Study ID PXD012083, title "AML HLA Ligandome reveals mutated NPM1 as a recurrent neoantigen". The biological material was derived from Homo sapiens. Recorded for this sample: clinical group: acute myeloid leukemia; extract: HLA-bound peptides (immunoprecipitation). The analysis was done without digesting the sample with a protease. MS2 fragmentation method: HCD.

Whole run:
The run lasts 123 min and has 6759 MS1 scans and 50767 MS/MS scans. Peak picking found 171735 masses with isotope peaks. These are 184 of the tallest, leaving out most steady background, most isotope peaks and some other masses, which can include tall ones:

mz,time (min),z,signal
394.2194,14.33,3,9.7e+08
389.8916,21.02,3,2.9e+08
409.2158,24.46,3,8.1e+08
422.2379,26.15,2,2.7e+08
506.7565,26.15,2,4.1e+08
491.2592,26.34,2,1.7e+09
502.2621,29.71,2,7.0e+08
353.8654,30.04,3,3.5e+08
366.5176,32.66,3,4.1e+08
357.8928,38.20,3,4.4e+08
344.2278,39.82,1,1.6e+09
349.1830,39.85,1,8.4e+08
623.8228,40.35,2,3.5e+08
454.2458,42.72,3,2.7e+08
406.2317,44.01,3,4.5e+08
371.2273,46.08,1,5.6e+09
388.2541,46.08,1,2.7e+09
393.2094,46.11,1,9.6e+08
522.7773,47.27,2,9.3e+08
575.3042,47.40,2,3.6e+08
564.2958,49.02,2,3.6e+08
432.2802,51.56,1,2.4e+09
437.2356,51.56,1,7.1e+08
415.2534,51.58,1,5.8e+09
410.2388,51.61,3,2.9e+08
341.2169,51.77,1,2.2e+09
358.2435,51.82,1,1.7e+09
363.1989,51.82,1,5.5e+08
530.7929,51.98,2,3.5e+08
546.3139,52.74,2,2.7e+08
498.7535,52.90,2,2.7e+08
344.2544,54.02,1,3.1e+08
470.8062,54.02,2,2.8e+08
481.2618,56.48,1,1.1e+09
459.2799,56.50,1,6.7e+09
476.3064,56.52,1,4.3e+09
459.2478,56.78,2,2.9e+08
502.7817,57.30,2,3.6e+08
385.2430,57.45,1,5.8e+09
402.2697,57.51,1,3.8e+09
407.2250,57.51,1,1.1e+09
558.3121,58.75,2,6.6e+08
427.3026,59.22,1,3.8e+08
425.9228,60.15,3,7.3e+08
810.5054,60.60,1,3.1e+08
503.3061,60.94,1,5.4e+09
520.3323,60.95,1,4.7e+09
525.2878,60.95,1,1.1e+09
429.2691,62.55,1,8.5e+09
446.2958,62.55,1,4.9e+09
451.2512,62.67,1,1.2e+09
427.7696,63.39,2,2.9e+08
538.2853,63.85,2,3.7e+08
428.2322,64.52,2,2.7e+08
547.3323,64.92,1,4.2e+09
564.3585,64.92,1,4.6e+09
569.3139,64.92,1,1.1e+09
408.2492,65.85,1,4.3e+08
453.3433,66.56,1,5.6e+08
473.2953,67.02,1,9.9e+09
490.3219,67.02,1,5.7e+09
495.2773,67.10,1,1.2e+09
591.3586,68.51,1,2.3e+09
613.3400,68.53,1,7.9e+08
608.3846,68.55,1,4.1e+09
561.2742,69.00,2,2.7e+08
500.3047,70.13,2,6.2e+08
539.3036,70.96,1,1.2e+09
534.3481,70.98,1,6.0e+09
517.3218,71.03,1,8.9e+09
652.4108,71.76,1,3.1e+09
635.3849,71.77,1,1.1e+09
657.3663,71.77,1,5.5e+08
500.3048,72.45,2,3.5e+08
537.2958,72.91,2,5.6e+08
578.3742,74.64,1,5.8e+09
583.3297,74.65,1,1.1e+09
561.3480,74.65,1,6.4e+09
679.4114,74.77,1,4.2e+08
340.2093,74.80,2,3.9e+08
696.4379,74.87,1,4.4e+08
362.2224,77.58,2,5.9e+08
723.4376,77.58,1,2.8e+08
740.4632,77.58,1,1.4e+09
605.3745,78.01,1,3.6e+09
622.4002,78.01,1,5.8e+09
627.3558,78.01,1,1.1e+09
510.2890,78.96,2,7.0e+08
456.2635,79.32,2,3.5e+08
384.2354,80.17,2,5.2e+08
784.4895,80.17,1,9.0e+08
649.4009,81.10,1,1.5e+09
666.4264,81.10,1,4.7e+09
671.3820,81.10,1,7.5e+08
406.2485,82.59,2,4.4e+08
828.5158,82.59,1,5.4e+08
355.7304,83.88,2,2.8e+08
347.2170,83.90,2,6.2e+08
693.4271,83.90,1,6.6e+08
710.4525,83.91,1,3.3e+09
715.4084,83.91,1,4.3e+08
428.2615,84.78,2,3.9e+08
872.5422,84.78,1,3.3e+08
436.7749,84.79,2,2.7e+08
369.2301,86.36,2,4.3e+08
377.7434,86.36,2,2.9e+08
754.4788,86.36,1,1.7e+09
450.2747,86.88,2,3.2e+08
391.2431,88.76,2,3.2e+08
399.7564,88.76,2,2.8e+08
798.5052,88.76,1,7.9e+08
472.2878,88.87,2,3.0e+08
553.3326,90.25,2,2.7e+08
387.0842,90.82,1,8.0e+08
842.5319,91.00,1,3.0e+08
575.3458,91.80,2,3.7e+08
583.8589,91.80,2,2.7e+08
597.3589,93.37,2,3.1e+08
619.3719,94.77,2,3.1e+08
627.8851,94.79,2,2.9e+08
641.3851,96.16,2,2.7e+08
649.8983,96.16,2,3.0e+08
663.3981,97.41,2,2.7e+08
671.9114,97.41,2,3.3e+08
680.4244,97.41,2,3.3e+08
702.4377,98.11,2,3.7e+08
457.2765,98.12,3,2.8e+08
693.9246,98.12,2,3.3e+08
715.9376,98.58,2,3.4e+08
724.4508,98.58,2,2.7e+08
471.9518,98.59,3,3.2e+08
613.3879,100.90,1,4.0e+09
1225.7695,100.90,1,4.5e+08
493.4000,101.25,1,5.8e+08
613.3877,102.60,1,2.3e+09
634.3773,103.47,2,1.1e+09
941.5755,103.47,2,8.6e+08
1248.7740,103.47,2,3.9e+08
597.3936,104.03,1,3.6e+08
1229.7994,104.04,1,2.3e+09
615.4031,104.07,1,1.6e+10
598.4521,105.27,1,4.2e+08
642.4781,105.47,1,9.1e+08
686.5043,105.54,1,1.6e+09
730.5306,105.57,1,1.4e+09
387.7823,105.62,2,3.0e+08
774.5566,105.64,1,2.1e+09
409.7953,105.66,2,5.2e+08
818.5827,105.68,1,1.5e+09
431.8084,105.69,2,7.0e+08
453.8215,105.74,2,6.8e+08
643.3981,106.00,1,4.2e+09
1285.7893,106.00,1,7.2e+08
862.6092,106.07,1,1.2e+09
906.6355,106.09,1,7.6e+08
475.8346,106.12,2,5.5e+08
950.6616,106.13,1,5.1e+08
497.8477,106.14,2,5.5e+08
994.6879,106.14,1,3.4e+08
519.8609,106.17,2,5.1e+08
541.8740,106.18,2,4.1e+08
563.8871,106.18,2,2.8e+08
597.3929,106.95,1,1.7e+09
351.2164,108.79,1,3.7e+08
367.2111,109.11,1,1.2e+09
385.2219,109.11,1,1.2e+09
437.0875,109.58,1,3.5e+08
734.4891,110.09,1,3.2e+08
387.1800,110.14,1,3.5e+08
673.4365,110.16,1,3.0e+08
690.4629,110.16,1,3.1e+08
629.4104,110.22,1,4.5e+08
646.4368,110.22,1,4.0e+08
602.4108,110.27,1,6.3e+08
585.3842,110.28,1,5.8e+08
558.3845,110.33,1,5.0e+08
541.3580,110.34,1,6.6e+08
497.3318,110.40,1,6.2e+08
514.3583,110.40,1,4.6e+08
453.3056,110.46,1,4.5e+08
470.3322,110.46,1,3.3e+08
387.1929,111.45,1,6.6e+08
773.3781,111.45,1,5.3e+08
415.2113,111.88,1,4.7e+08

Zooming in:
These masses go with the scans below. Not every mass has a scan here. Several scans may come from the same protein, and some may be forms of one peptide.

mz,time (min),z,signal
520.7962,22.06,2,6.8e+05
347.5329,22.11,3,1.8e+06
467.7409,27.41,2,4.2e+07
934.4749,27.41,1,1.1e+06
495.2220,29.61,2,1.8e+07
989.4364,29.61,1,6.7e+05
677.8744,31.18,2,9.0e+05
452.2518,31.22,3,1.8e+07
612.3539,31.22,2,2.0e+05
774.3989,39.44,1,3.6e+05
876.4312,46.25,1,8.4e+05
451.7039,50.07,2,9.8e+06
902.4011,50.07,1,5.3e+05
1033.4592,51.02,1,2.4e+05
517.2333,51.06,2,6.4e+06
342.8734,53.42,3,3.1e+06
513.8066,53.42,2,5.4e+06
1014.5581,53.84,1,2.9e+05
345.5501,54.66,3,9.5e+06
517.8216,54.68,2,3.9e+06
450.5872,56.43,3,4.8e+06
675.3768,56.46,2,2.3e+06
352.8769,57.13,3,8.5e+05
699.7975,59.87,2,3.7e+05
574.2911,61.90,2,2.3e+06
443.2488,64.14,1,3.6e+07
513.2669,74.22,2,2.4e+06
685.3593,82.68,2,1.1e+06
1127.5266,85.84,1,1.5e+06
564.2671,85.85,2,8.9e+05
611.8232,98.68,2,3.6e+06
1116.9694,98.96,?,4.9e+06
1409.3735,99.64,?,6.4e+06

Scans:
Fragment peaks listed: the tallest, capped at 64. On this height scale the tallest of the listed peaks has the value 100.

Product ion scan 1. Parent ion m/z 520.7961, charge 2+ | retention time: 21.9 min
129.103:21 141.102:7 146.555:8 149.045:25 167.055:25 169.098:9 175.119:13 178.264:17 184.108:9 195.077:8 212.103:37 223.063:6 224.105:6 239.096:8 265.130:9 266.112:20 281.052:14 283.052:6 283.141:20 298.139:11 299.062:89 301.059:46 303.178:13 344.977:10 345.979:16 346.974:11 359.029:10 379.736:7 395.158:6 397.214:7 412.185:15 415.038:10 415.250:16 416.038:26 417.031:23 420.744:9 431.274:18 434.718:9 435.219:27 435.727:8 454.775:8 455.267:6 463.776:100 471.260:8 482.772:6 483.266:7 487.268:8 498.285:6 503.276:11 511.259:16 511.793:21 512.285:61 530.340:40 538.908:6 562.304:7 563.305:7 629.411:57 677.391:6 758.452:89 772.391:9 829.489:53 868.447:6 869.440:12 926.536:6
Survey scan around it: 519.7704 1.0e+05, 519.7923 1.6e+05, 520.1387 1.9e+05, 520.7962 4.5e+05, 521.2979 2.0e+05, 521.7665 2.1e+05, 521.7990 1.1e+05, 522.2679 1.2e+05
Likeliest peptide: NPAEVVKQR
ID confidence: very high, 99%
Peak labels: 175.12 -> y(1), 303.18 -> y(2), 431.27 -> y(3), 530.34 -> y(4), 629.41 -> y(5), 758.45 -> y(6), 379.74 -> y(6) 2+, 829.49 -> y(7), 415.25 -> y(7) 2+, 926.54 -> y(8), 463.78 -> y(8) 2+, 212.10 -> b(2), 283.14 -> b(3), 412.19 -> b(4), 511.26 -> b(5), 454.78 -> y(8)-H2O 2+, 455.27 -> y(8)-NH3 2+, 195.08 -> b(2)-NH3, 265.13 -> b(3)-H2O, 266.11 -> b(3)-NH3, 395.16 -> b(4)-NH3, 184.11 -> a(2), 511.79 -> prec-H2O 2+, 512.29 -> prec-NH3 2+, 141.10 -> int. PA-CO, 169.10 -> int. PA, 298.14 -> int. PAE

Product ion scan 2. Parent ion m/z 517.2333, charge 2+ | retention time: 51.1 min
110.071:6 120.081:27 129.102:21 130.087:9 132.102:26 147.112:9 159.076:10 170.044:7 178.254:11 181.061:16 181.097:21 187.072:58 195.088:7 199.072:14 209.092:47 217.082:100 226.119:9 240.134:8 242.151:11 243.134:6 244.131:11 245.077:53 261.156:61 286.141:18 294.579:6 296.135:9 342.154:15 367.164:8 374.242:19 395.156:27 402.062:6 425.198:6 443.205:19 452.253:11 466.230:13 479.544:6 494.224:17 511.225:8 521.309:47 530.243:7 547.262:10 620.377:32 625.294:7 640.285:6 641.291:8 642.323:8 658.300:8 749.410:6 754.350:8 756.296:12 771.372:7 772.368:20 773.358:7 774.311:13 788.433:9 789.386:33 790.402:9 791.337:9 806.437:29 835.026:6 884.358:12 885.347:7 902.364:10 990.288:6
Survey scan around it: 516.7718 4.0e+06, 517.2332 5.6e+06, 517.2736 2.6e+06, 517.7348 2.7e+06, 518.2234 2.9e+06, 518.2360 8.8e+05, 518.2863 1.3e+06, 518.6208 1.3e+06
Likeliest peptide: DEFGHTSQL
ID confidence: very high, 99%
Peak labels: 132.10 -> y(1), 642.32 -> y(6), 789.39 -> y(7), 245.08 -> b(2), 774.31 -> b(7), 902.36 -> b(8), 242.15 -> y(2)-H2O, 243.13 -> y(2)-NH3, 625.29 -> y(6)-NH3, 771.37 -> y(7)-H2O, 772.37 -> y(7)-NH3, 756.30 -> b(7)-H2O, 884.36 -> b(8)-H2O, 885.35 -> b(8)-NH3, 217.08 -> a(2), 296.14 -> int. GHT, 342.15 -> int. FGH, 443.21 -> int. FGHT, 110.07 -> imm. H, 120.08 -> imm. F
Apparently also in the isolation window: EPGEVFINK/2 at m/z 516.77, with 147.11 -> y(1), 261.16 -> y(2), 374.24 -> y(3), 521.31 -> y(4), 620.38 -> y(5), 806.44 -> y(7)

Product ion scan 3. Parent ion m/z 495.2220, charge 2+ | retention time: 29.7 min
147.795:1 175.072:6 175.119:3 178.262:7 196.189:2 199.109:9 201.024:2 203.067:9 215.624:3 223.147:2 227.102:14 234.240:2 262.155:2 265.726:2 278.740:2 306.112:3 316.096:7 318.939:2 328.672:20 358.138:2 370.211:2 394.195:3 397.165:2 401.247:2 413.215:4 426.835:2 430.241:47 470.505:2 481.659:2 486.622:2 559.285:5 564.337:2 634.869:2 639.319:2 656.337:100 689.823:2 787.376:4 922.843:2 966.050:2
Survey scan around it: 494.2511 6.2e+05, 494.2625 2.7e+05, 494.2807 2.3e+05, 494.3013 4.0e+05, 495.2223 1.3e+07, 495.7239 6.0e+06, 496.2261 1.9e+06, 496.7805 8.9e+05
Likeliest peptide: DSMPEPASR
ID confidence: very high, 99%
Peak labels: 175.12 -> y(1), 430.24 -> y(4), 215.62 -> y(4) 2+, 559.29 -> y(5), 656.34 -> y(6), 328.67 -> y(6) 2+, 787.38 -> y(7), 394.20 -> y(7) 2+, 203.07 -> b(2), 413.22 -> y(4)-NH3, 316.10 -> b(3)-H2O, 175.07 -> a(2), 306.11 -> a(3), 199.11 -> int. PE-CO, 227.10 -> int. PE

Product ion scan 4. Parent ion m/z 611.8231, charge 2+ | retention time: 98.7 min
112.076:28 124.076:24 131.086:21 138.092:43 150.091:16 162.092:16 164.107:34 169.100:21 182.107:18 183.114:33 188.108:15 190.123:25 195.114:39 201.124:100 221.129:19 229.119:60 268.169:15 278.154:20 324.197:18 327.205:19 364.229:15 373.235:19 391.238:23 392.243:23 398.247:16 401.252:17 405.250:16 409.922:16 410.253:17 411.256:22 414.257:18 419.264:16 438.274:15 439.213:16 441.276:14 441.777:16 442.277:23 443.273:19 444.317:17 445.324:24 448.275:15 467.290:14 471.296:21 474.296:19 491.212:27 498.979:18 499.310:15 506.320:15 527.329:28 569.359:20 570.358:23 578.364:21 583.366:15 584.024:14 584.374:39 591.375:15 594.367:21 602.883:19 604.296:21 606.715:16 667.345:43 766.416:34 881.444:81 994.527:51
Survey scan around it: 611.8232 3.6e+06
Likeliest peptide: EVIDVFEIMK
ID confidence: very high, 99%
Peak labels: 278.15 -> y(2), 391.24 -> y(3), 667.35 -> y(5), 766.42 -> y(6), 881.44 -> y(7), 994.53 -> y(8), 229.12 -> b(2), 324.20 -> b(3)-H2O, 439.21 -> b(4)-H2O, 201.12 -> a(2), 491.21 -> int. DVFE

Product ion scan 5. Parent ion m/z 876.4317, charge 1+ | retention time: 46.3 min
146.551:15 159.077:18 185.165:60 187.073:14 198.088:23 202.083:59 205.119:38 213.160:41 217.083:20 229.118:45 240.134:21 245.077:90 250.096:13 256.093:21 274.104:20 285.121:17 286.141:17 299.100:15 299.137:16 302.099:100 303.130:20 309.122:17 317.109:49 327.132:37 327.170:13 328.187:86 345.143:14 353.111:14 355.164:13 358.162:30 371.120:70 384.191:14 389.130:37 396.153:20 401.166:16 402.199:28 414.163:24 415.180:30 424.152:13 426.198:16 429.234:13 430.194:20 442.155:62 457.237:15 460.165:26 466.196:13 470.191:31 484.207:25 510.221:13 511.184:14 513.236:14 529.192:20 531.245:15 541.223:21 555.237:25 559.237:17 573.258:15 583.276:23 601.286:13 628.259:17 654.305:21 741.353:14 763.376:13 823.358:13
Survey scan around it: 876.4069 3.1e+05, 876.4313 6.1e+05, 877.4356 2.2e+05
Likeliest peptide: VLDEGSASV
ID confidence: high, 90%
Peak labels: 205.12 -> y(2), 213.16 -> b(2), 328.19 -> b(3), 601.29 -> b(6), 402.20 -> y(5)-H2O, 531.25 -> y(6)-H2O, 583.28 -> b(6)-H2O, 654.31 -> b(7)-H2O, 185.17 -> a(2), 256.09 -> int. EGS-H2O, 274.10 -> int. EGS, 302.10 -> int. DEG, 303.13 -> int. GSAS, 345.14 -> int. EGSA, 358.16 -> int. LDE, 389.13 -> int. DEGS, 415.18 -> int. LDEG

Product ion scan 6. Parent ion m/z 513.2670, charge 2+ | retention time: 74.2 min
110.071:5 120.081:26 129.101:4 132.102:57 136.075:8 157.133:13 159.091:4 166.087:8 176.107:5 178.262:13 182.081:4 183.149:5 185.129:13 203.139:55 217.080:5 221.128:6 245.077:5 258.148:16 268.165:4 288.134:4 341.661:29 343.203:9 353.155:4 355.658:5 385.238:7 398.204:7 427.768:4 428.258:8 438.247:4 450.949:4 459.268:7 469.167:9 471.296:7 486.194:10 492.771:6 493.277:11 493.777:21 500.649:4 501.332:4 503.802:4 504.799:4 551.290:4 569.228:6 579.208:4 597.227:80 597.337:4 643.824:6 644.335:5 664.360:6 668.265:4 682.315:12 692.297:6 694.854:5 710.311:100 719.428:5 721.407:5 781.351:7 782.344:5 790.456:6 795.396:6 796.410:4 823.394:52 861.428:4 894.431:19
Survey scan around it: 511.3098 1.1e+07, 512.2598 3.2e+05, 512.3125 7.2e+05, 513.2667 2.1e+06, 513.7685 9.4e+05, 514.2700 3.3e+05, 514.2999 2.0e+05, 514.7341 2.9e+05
Likeliest peptide: DESHQILAL
ID confidence: very high, 99%
Peak labels: 132.10 -> y(1), 203.14 -> y(2), 245.08 -> b(2), 469.17 -> b(4), 597.23 -> b(5), 710.31 -> b(6), 355.66 -> b(6) 2+, 823.39 -> b(7), 894.43 -> b(8), 185.13 -> y(2)-H2O, 692.30 -> b(6)-H2O, 217.08 -> a(2), 569.23 -> a(5), 682.32 -> a(6), 795.40 -> a(7), 353.16 -> int. SHQ, 110.07 -> imm. H

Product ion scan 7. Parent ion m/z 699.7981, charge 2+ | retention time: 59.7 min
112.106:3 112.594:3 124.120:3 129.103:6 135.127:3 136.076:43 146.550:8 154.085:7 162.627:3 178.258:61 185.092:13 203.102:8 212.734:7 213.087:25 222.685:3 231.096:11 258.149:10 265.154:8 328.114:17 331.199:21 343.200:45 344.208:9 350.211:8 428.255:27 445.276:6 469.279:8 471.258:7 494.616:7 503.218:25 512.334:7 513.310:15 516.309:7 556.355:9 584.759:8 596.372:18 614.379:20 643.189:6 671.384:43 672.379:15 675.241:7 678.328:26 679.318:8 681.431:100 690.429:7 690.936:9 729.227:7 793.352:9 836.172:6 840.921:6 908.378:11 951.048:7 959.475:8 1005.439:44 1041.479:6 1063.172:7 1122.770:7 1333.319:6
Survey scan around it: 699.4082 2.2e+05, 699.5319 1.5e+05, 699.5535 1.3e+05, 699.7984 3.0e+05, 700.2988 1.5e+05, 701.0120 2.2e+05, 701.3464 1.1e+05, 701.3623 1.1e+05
Likeliest peptide: ETYPDDPCFPSK
ID confidence: very high, 99%
Peak labels: 331.20 -> y(3), 678.33 -> y(6), 793.35 -> y(7), 908.38 -> y(8), 1005.44 -> y(9), 503.22 -> y(9) 2+, 584.76 -> y(10) 2+, 231.10 -> b(2), 129.10 -> y(1)-H2O, 213.09 -> b(2)-H2O, 203.10 -> a(2), 328.11 -> int. PDD, 675.24 -> int. PDDPCF, 136.08 -> imm. Y

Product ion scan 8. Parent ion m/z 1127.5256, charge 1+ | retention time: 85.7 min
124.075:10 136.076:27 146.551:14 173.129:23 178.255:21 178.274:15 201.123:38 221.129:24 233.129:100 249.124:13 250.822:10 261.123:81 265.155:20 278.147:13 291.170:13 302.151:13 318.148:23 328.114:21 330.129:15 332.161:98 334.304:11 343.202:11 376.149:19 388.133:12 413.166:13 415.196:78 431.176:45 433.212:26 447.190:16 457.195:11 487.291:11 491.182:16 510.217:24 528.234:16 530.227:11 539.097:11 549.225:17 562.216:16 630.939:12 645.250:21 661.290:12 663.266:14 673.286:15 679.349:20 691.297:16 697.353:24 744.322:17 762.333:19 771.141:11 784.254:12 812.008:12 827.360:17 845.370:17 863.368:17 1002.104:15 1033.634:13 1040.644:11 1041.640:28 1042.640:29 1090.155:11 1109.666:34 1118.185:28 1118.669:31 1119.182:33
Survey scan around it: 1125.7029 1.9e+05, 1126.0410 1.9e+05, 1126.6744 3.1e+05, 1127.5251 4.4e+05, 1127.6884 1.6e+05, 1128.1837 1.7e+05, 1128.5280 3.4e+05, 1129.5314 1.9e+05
Likeliest peptide: TVDDPYATFV
ID confidence: very high, 99%
Peak labels: 265.16 -> y(2), 697.35 -> y(6), 201.12 -> b(2), 431.18 -> b(4), 528.23 -> b(5), 691.30 -> b(6), 762.33 -> b(7), 863.37 -> b(8), 679.35 -> y(6)-H2O, 510.22 -> b(5)-H2O, 673.29 -> b(6)-H2O, 744.32 -> b(7)-H2O, 845.37 -> b(8)-H2O, 173.13 -> a(2), 328.11 -> int. DDP, 330.13 -> int. VDD, 332.16 -> int. PYA, 376.15 -> int. DPY, 447.19 -> int. DPYA, 136.08 -> imm. Y

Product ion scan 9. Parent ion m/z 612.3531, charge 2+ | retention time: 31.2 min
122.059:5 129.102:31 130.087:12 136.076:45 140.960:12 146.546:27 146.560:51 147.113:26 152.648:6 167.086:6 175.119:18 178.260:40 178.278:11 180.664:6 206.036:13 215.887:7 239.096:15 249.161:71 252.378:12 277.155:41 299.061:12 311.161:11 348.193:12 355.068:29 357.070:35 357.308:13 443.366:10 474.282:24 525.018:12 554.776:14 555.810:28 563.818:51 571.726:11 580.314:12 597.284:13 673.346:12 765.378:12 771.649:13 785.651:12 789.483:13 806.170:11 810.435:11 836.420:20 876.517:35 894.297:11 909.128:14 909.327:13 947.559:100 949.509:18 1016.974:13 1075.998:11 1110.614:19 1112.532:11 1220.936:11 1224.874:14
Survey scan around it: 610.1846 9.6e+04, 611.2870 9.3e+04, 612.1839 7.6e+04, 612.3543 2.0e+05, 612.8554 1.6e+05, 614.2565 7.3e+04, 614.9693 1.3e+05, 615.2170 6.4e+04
Likeliest peptide: IYASSKDAIKK
ID confidence: very high, 99%
Peak labels: 147.11 -> y(1), 789.48 -> y(7), 876.52 -> y(8), 947.56 -> y(9), 474.28 -> y(9) 2+, 1110.61 -> y(10), 555.81 -> y(10) 2+, 277.16 -> b(2), 348.19 -> b(3), 765.38 -> b(7), 836.42 -> b(8), 949.51 -> b(9), 129.10 -> y(1)-H2O, 130.09 -> y(1)-NH3, 249.16 -> a(2), 136.08 -> imm. Y

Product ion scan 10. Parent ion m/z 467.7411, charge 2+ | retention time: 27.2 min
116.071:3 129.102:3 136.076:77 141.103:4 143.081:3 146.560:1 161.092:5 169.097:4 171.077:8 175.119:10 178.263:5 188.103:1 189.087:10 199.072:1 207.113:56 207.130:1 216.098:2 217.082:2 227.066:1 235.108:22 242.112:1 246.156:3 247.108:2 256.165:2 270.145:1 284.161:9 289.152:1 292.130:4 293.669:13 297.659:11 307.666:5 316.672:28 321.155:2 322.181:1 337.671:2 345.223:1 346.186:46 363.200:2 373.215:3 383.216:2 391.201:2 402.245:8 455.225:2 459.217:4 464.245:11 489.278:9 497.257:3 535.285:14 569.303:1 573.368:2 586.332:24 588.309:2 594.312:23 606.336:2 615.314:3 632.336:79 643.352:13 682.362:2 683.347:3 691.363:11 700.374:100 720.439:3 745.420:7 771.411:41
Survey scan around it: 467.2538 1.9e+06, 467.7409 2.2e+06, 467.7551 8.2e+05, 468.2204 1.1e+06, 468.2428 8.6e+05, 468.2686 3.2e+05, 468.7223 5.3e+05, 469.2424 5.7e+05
Likeliest peptide: YAGGPSGVAR
ID confidence: very high, 99%
Peak labels: 175.12 -> y(1), 246.16 -> y(2), 345.22 -> y(3), 402.25 -> y(4), 489.28 -> y(5), 586.33 -> y(6), 293.67 -> y(6) 2+, 643.35 -> y(7), 322.18 -> y(7) 2+, 700.37 -> y(8), 771.41 -> y(9), 235.11 -> b(2), 292.13 -> b(3), 569.30 -> y(6)-NH3, 682.36 -> y(8)-H2O, 683.35 -> y(8)-NH3, 207.11 -> a(2), 242.11 -> int. GPS, 136.08 -> imm. Y

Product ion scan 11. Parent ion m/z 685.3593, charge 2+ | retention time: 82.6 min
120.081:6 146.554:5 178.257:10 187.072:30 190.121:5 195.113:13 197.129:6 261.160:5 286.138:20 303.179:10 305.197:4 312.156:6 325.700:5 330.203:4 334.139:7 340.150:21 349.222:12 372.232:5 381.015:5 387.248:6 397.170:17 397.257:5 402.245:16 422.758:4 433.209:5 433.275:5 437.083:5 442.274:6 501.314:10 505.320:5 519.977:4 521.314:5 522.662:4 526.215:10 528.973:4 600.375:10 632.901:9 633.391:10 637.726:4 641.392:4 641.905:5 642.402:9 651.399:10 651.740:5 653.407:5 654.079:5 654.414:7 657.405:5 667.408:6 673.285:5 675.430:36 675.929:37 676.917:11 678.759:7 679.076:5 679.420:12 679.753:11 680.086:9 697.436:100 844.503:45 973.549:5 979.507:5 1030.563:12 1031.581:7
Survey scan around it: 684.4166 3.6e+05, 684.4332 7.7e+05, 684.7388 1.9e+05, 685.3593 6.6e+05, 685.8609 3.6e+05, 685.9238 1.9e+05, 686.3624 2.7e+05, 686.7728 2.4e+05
Likeliest peptide: (-17.03)-QEVGEFPVVVQR
ID confidence: very high, 99%
Peak labels: 303.18 -> y(2), 402.25 -> y(3), 501.31 -> y(4), 600.38 -> y(5), 697.44 -> y(6), 349.22 -> y(6) 2+, 844.50 -> y(7), 422.76 -> y(7) 2+, 973.55 -> y(8), 1030.56 -> y(9), 340.15 -> b(3), 397.17 -> b(4), 526.22 -> b(5), 673.29 -> b(6), 312.16 -> a(3), 187.07 -> int. GE, 197.13 -> int. PV, 286.14 -> int. EVG, 334.14 -> int. GEF, 433.21 -> int. VGEF, 120.08 -> imm. F

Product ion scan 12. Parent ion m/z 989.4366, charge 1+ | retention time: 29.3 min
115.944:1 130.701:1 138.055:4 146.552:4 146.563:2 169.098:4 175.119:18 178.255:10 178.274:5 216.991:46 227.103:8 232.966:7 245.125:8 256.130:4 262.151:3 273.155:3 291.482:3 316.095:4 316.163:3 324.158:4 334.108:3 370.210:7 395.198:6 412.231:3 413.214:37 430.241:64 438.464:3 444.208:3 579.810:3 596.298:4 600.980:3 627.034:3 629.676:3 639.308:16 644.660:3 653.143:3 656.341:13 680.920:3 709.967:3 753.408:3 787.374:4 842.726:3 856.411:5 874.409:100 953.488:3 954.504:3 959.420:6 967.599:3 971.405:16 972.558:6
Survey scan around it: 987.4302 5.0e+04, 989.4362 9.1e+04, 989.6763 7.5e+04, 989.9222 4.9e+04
Same neutral mass as scan 3, in a different charge state and at about the same time. The peaks in common include that scan's y(1), y(4), y(6) and y(7).
Likeliest peptide: DSMPEPASR
ID confidence: very high, 99%
Peak labels: 175.12 -> y(1), 262.15 -> y(2), 430.24 -> y(4), 656.34 -> y(6), 787.37 -> y(7), 874.41 -> y(8), 334.11 -> b(3), 412.23 -> y(4)-H2O, 413.21 -> y(4)-NH3, 639.31 -> y(6)-NH3, 169.10 -> int. PA, 227.10 -> int. PE, 256.13 -> int. PAS, 324.16 -> int. PEP

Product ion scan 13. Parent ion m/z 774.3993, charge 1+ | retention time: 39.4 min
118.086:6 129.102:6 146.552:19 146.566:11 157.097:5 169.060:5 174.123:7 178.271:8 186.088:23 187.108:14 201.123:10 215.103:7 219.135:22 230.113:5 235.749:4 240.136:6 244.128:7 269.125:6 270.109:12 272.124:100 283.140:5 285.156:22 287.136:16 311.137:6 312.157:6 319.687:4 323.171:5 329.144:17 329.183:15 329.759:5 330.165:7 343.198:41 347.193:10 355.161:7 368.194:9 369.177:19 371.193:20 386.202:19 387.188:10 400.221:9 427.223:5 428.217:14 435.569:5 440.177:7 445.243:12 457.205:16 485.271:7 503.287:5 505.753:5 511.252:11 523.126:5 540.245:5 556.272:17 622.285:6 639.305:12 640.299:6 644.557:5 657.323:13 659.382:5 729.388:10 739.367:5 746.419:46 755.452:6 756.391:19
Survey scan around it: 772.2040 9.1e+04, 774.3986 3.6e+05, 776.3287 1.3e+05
Likeliest peptide: VGDVGQTV
ID confidence: very high, 99%
Peak labels: 118.09 -> y(1), 219.14 -> y(2), 347.19 -> y(3), 503.29 -> y(5), 157.10 -> b(2), 272.12 -> b(3), 371.19 -> b(4), 428.22 -> b(5), 556.27 -> b(6), 657.32 -> b(7), 201.12 -> y(2)-H2O, 329.18 -> y(3)-H2O, 386.20 -> y(4)-H2O, 387.19 -> y(4)-NH3, 485.27 -> y(5)-H2O, 639.31 -> b(7)-H2O, 640.30 -> b(7)-NH3, 129.10 -> a(2), 244.13 -> a(3), 343.20 -> a(4), 400.22 -> a(5), 756.39 -> prec-H2O, 269.13 -> int. GQT-H2O, 285.16 -> int. VGQ, 287.14 -> int. GQT, 329.14 -> int. GDVG

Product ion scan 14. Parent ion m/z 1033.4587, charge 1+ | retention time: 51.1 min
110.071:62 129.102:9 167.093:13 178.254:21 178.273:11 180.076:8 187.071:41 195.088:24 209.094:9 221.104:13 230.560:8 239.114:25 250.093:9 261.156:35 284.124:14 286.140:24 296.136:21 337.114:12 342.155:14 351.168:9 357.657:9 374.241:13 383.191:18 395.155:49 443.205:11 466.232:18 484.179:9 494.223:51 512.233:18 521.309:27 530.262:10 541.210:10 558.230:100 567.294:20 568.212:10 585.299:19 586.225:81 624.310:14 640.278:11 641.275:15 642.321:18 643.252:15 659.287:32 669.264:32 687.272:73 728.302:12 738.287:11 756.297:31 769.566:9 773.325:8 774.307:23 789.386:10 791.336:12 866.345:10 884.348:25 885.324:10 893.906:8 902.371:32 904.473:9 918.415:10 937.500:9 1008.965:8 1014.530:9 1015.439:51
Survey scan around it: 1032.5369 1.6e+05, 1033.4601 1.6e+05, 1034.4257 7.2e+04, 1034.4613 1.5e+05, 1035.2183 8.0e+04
Same neutral mass as scan 2, in a different charge state and at about the same time. Recurring here: scan 2's b(7), b(8), y(6) and y(7).
Likeliest peptide: DEFGHTSQL
ID confidence: very high, 99%
Peak labels: 585.30 -> y(5), 642.32 -> y(6), 789.39 -> y(7), 586.23 -> b(5), 687.27 -> b(6), 774.31 -> b(7), 902.37 -> b(8), 567.29 -> y(5)-H2O, 624.31 -> y(6)-H2O, 568.21 -> b(5)-H2O, 669.26 -> b(6)-H2O, 756.30 -> b(7)-H2O, 884.35 -> b(8)-H2O, 558.23 -> a(5), 1015.44 -> prec-H2O, 296.14 -> int. GHT, 342.16 -> int. FGH, 443.21 -> int. FGHT, 110.07 -> imm. H
Apparently also in the isolation window: EPGEVFINK/1 at m/z 1032.54, with 261.16 -> y(2), 284.12 -> b(3), 374.24 -> y(3), 512.23 -> b(5), 521.31 -> y(4)

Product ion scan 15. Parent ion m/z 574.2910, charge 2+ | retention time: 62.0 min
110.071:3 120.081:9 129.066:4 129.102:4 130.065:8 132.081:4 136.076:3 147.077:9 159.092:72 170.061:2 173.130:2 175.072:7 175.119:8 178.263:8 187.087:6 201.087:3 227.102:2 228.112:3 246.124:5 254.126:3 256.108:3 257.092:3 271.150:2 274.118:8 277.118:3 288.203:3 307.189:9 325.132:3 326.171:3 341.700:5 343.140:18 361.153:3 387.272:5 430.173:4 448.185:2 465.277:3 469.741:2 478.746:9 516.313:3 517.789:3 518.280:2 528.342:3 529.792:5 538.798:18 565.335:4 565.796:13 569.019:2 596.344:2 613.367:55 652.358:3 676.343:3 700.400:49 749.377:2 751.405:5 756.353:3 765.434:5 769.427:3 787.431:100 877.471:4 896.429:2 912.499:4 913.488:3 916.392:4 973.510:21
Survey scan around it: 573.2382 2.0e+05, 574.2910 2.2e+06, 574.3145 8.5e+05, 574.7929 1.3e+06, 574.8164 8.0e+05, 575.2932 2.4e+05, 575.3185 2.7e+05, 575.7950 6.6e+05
Likeliest peptide: SSWSSPEVLR
ID confidence: very high, 99%
Peak labels: 175.12 -> y(1), 288.20 -> y(2), 387.27 -> y(3), 516.31 -> y(4), 613.37 -> y(5), 307.19 -> y(5) 2+, 700.40 -> y(6), 787.43 -> y(7), 973.51 -> y(8), 175.07 -> b(2), 361.15 -> b(3), 448.19 -> b(4), 596.34 -> y(5)-NH3, 341.70 -> y(6)-H2O 2+, 769.43 -> y(7)-H2O, 478.75 -> y(8)-NH3 2+, 343.14 -> b(3)-H2O, 430.17 -> b(4)-H2O, 147.08 -> a(2), 227.10 -> int. PE, 246.12 -> int. SW-CO, 256.11 -> int. SW-H2O, 274.12 -> int. SW, 326.17 -> int. PEV, 159.09 -> imm. W

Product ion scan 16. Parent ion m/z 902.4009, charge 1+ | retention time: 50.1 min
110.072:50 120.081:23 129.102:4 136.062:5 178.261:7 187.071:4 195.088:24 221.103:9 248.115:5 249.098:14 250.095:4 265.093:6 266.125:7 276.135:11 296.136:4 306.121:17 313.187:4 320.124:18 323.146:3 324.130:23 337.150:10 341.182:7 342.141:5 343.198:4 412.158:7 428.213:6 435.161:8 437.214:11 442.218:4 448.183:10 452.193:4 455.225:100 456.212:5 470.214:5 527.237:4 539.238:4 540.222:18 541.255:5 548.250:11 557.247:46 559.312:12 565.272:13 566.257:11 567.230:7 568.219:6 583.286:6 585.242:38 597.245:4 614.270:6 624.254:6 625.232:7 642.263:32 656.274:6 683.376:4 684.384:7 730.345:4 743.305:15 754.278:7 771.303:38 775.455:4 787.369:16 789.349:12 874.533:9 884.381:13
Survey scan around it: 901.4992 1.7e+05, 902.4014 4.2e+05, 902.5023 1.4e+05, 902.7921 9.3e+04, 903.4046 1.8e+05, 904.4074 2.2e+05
Likeliest peptide: DGFQHGEL
ID confidence: very high, 99%
Peak labels: 455.23 -> y(4), 583.29 -> y(5), 730.35 -> y(6), 787.37 -> y(7), 320.12 -> b(3), 448.18 -> b(4), 585.24 -> b(5), 642.26 -> b(6), 771.30 -> b(7), 437.21 -> y(4)-H2O, 565.27 -> y(5)-H2O, 566.26 -> y(5)-NH3, 567.23 -> b(5)-H2O, 568.22 -> b(5)-NH3, 624.25 -> b(6)-H2O, 625.23 -> b(6)-NH3, 754.28 -> b(7)-NH3, 557.25 -> a(5), 614.27 -> a(6), 884.38 -> prec-H2O, 187.07 -> int. GE, 195.09 -> int. HG, 266.13 -> int. QH, 276.14 -> int. FQ, 306.12 -> int. HGE-H2O, 323.15 -> int. QHG, 324.13 -> int. HGE, 470.21 -> int. GFQH, 110.07 -> imm. H, 120.08 -> imm. F

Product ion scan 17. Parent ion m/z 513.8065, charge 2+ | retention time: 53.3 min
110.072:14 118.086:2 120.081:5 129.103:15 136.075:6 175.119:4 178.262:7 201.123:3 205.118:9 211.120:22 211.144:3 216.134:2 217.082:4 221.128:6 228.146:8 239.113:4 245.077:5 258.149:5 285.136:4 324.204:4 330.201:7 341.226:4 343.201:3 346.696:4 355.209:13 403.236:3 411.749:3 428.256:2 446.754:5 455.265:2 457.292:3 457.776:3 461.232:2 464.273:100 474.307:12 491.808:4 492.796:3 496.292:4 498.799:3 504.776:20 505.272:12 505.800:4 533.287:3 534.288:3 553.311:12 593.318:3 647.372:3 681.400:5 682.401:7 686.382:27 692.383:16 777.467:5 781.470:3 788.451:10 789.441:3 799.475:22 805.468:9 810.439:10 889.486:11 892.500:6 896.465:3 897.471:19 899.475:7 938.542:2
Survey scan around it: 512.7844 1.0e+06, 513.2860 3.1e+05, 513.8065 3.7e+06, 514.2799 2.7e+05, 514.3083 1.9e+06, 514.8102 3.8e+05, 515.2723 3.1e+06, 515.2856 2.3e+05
Likeliest peptide: ARLPDRLSV
ID confidence: very high, 99%
Peak labels: 118.09 -> y(1), 205.12 -> y(2), 474.31 -> y(4), 686.38 -> y(6), 799.48 -> y(7), 228.15 -> b(2), 341.23 -> b(3), 553.31 -> b(5), 355.21 -> b(6) 2+, 411.75 -> b(7) 2+, 455.27 -> b(8) 2+, 781.47 -> y(7)-H2O, 938.54 -> y(8)-NH3, 211.12 -> b(2)-NH3, 324.20 -> b(3)-NH3, 692.38 -> b(6)-NH3, 346.70 -> b(6)-NH3 2+, 805.47 -> b(7)-NH3, 403.24 -> b(7)-NH3 2+, 892.50 -> b(8)-NH3, 446.75 -> b(8)-NH3 2+

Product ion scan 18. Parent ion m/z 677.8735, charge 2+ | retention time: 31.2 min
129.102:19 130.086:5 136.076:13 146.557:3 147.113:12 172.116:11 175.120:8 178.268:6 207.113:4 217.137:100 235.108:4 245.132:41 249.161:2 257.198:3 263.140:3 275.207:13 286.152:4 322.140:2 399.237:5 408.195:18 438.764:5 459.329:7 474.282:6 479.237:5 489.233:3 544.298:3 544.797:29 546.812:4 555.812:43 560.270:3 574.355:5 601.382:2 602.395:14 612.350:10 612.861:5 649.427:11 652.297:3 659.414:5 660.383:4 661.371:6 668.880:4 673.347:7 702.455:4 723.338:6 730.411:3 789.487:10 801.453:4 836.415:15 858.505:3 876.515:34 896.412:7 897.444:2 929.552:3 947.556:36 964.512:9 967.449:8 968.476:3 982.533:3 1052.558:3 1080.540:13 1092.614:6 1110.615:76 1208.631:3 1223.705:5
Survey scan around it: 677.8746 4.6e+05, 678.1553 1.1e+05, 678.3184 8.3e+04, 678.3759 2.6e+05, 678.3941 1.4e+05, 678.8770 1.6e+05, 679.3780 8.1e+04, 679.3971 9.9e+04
Relative to scan 9, this peptide measures about 131.04 Da heavier. The peaks in common include scan 9's y(1), y(7), y(8), y(9), y(9) 2+, y(10) and y(10) 2+. Moved by the same mass: that scan's b(2) to 408.20 (b(3) here), b(3) to 479.24 (b(4) here), b(7) to 896.41 (b(8) here), b(8) to 967.45 (b(9) here), b(9) to 1080.54 (b(10) here).
Likeliest peptide: MIYASSKDAIKK
ID confidence: very high, 99%
Peak labels: 147.11 -> y(1), 275.21 -> y(2), 459.33 -> y(4), 574.36 -> y(5), 702.46 -> y(6), 789.49 -> y(7), 876.52 -> y(8), 438.76 -> y(8) 2+, 947.56 -> y(9), 474.28 -> y(9) 2+, 1110.62 -> y(10), 555.81 -> y(10) 2+, 1223.71 -> y(11), 612.35 -> y(11) 2+, 245.13 -> b(2), 408.20 -> b(3), 479.24 -> b(4), 896.41 -> b(8), 967.45 -> b(9), 1080.54 -> b(10), 1208.63 -> b(11), 129.10 -> y(1)-H2O, 130.09 -> y(1)-NH3, 257.20 -> y(2)-H2O, 858.51 -> y(8)-H2O, 929.55 -> y(9)-H2O, 1092.61 -> y(10)-H2O, 546.81 -> y(10)-H2O 2+, 217.14 -> a(2), 668.88 -> prec-H2O 2+, 207.11 -> int. YA-CO, 235.11 -> int. YA, 322.14 -> int. YAS, 136.08 -> imm. Y

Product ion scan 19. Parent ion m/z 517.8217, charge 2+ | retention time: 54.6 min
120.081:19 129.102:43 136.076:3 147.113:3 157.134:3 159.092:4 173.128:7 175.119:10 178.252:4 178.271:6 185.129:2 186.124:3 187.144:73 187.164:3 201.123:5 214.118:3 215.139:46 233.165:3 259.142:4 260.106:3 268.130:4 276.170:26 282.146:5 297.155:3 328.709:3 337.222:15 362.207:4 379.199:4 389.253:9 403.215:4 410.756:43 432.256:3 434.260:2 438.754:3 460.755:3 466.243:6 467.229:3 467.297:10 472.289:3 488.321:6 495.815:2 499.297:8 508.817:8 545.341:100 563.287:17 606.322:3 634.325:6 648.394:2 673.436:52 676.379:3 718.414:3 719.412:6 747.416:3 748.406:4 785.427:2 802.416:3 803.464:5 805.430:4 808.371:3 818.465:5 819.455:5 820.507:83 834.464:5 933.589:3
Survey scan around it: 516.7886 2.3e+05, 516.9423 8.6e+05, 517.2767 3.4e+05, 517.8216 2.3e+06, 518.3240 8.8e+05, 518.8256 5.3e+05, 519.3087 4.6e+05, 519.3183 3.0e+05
Likeliest peptide: TLFKGVITR
ID confidence: very high, 99%
Peak labels: 175.12 -> y(1), 276.17 -> y(2), 389.25 -> y(3), 488.32 -> y(4), 545.34 -> y(5), 673.44 -> y(6), 337.22 -> y(6) 2+, 820.51 -> y(7), 410.76 -> y(7) 2+, 933.59 -> y(8), 467.30 -> y(8) 2+, 215.14 -> b(2), 362.21 -> b(3), 259.14 -> y(2)-NH3, 328.71 -> y(6)-NH3 2+, 472.29 -> b(4)-H2O, 187.14 -> a(2), 508.82 -> prec-H2O 2+, 186.12 -> int. KG, 120.08 -> imm. F

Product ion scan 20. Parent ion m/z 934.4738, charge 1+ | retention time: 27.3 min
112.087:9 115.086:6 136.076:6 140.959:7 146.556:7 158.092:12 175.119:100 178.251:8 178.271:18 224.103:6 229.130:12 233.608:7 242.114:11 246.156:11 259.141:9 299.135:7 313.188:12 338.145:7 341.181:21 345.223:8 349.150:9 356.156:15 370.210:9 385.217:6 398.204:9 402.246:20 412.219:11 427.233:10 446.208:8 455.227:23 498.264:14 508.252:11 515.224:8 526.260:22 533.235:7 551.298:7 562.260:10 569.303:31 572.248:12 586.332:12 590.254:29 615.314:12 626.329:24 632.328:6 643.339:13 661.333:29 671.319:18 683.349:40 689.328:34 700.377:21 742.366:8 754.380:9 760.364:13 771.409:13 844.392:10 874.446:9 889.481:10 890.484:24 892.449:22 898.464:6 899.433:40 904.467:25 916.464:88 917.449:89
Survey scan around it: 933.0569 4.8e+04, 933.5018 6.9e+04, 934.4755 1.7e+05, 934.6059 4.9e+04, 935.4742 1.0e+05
Same neutral mass as scan 10, at another charge and at about the same time. Shared peaks include that scan's y(1), y(2), y(3), y(4), y(6), y(8) and y(9).
Likeliest peptide: YAGGPSGVAR
ID confidence: very high, 99%
Peak labels: 175.12 -> y(1), 246.16 -> y(2), 345.22 -> y(3), 402.25 -> y(4), 586.33 -> y(6), 700.38 -> y(8), 771.41 -> y(9), 349.15 -> b(4), 446.21 -> b(5), 533.24 -> b(6), 590.25 -> b(7), 689.33 -> b(8), 760.36 -> b(9), 569.30 -> y(6)-NH3, 626.33 -> y(7)-NH3, 683.35 -> y(8)-NH3, 754.38 -> y(9)-NH3, 515.22 -> b(6)-H2O, 572.25 -> b(7)-H2O, 671.32 -> b(8)-H2O, 562.26 -> a(7), 661.33 -> a(8), 916.46 -> prec-H2O, 917.45 -> prec-NH3, 224.10 -> int. GPS-H2O, 242.11 -> int. GPS, 299.14 -> int. GGPS, 341.18 -> int. PSGV, 412.22 -> int. PSGVA, 112.09 -> imm. R-NH3, 136.08 -> imm. Y

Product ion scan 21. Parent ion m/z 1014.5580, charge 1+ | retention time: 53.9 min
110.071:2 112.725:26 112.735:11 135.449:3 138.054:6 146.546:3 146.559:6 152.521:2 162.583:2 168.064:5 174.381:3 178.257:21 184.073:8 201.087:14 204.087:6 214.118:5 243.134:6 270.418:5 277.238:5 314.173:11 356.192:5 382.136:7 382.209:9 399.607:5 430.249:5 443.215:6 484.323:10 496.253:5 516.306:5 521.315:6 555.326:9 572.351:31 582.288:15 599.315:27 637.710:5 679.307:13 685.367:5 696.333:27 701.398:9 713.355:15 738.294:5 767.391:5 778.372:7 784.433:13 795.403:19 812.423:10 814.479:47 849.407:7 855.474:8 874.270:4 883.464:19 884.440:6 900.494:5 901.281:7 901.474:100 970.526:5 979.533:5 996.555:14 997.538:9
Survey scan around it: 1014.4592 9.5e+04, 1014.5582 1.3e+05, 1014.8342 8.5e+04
Likeliest peptide: AELERNVAL
ID confidence: very high, 99%
Peak labels: 572.35 -> y(5), 701.40 -> y(6), 814.48 -> y(7), 201.09 -> b(2), 314.17 -> b(3), 443.22 -> b(4), 599.32 -> b(5), 713.36 -> b(6), 812.42 -> b(7), 883.46 -> b(8), 555.33 -> y(5)-NH3, 582.29 -> b(5)-NH3, 696.33 -> b(6)-NH3, 795.40 -> b(7)-NH3, 685.37 -> a(6), 784.43 -> a(7), 855.47 -> a(8), 996.56 -> prec-H2O, 997.54 -> prec-NH3, 214.12 -> int. NV, 243.13 -> int. EL

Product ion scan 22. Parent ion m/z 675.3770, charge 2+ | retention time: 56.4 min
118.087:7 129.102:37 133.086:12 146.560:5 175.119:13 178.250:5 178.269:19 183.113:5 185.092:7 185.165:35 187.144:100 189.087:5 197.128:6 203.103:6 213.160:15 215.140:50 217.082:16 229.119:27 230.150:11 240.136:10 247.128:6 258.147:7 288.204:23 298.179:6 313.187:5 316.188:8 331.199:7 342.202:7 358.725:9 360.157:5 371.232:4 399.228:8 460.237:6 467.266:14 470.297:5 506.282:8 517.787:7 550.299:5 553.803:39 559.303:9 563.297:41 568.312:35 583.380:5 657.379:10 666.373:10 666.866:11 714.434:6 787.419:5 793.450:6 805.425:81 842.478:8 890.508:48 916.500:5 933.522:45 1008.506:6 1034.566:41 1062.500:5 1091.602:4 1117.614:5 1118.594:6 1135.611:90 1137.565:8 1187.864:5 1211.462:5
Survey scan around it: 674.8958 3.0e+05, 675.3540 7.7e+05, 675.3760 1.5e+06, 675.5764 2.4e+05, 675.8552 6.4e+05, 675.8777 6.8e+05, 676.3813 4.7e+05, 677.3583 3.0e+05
Likeliest peptide: TITTKELGTVMR
ID confidence: very high, 99%
Peak labels: 175.12 -> y(1), 506.28 -> y(4), 563.30 -> y(5), 805.43 -> y(7), 933.52 -> y(8), 467.27 -> y(8) 2+, 1034.57 -> y(9), 517.79 -> y(9) 2+, 1135.61 -> y(10), 568.31 -> y(10) 2+, 215.14 -> b(2), 316.19 -> b(3), 787.42 -> y(7)-H2O, 916.50 -> y(8)-NH3, 1117.61 -> y(10)-H2O, 1118.59 -> y(10)-NH3, 559.30 -> y(10)-H2O 2+, 197.13 -> b(2)-H2O, 298.18 -> b(3)-H2O, 399.23 -> b(4)-H2O, 187.14 -> a(2), 666.37 -> prec-H2O 2+, 666.87 -> prec-NH3 2+, 185.09 -> int. TT-H2O, 203.10 -> int. TT, 230.15 -> int. TK, 240.14 -> int. KE-H2O, 258.15 -> int. KE, 313.19 -> int. TTK-H2O, 331.20 -> int. TTK, 371.23 -> int. KEL

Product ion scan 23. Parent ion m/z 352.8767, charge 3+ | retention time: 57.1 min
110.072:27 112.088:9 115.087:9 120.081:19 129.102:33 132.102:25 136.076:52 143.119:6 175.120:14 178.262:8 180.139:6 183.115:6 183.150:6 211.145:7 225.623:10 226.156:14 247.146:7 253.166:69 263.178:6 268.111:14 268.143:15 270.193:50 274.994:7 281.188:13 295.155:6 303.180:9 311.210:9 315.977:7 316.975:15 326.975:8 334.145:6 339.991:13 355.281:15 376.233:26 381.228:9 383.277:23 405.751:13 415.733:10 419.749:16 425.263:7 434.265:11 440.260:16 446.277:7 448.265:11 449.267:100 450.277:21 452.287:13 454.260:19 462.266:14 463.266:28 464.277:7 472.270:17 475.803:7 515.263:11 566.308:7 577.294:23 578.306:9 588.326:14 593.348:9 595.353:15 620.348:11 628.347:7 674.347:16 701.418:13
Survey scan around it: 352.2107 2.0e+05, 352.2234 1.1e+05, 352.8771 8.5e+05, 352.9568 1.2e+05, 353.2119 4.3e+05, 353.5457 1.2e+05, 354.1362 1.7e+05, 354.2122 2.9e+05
Likeliest peptide: LRLPDRSSL
ID confidence: very high, 99%
Peak labels: 132.10 -> y(1), 462.27 -> y(4), 577.29 -> y(5), 674.35 -> y(6), 472.27 -> y(8) 2+, 270.19 -> b(2), 383.28 -> b(3), 595.35 -> b(5), 376.23 -> b(6) 2+, 419.75 -> b(7) 2+, 463.27 -> b(8) 2+, 253.17 -> b(2)-NH3, 454.26 -> b(8)-H2O 2+, 355.28 -> a(3), 112.09 -> imm. R-NH3

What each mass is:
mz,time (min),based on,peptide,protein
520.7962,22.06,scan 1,NPAEVVKQR,SLC25A28 (or a close relative)
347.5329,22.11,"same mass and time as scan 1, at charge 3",NPAEVVKQR,SLC25A28 (or a close relative)
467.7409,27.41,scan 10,YAGGPSGVAR,DOK3
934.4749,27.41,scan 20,YAGGPSGVAR,DOK3
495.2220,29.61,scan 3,DSMPEPASR,CNPY3
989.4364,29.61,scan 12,DSMPEPASR,CNPY3
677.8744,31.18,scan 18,MIYASSKDAIKK,CFL1 (or a close relative)
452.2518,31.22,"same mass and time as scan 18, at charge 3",MIYASSKDAIKK,CFL1 (or a close relative)
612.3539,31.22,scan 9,IYASSKDAIKK,CFL1 (or a close relative)
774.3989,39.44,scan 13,VGDVGQTV,CFL1
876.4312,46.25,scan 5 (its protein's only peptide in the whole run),VLDEGSASV,DUSP2 (rests on one peptide)
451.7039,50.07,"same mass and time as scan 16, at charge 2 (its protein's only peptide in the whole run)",DGFQHGEL,EBP (rests on one peptide)
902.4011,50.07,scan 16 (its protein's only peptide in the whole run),DGFQHGEL,EBP (rests on one peptide)
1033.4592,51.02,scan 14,DEFGHTSQL,SMCHD1
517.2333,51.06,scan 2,DEFGHTSQL,SMCHD1
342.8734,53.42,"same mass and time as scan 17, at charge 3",ARLPDRLSV,SMCHD1
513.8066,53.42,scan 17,ARLPDRLSV,SMCHD1
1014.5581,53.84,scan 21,AELERNVAL,PCNT
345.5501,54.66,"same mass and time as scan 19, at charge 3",TLFKGVITR,SMCHD1
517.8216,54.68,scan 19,TLFKGVITR,SMCHD1
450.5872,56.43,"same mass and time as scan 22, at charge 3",TITTKELGTVMR,CALM1
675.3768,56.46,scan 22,TITTKELGTVMR,CALM1
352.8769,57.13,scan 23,LRLPDRSSL,PCNT
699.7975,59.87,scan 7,ETYPDDPCFPSK,SMCHD1
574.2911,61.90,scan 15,SSWSSPEVLR,PCNT
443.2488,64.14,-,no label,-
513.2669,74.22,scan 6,DESHQILAL,PCNT
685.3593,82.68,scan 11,(-17.03)-QEVGEFPVVVQR,DOK3
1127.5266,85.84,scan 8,TVDDPYATFV,CFL1
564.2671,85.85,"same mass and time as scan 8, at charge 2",TVDDPYATFV,CFL1
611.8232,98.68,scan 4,EVIDVFEIMK,PRORP
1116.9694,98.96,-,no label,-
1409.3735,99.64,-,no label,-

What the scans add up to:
- Scans 2, 7, 14, 17 and 19: 4 peptides of Structural maintenance of chromosomes flexible hinge domain-containing protein 1 (SMCHD1, A6NHR9). These scans cover residues 437-448, 577-585, 687-695 and 849-857 of its 2005 residues.
- Scans 6, 15, 21 and 23: 4 peptides of Pericentrin (PCNT, O95613). These scans cover residues 1836-1844, 2222-2231, 2401-2409 and 2509-2517 of its 3336 residues.
- Scans 8, 9, 13 and 18: 4 peptides of Cofilin-1 (CFL1, P23528). These scans cover residues 57-72 and 115-126 of its 166 residues. 2 of the peptides could also come from a close relative.
- Scans 10, 11 and 20: 2 peptides of Docking protein 3 (DOK3, Q7L591). These scans cover residues 89-98 and 212-223 of its 496 residues.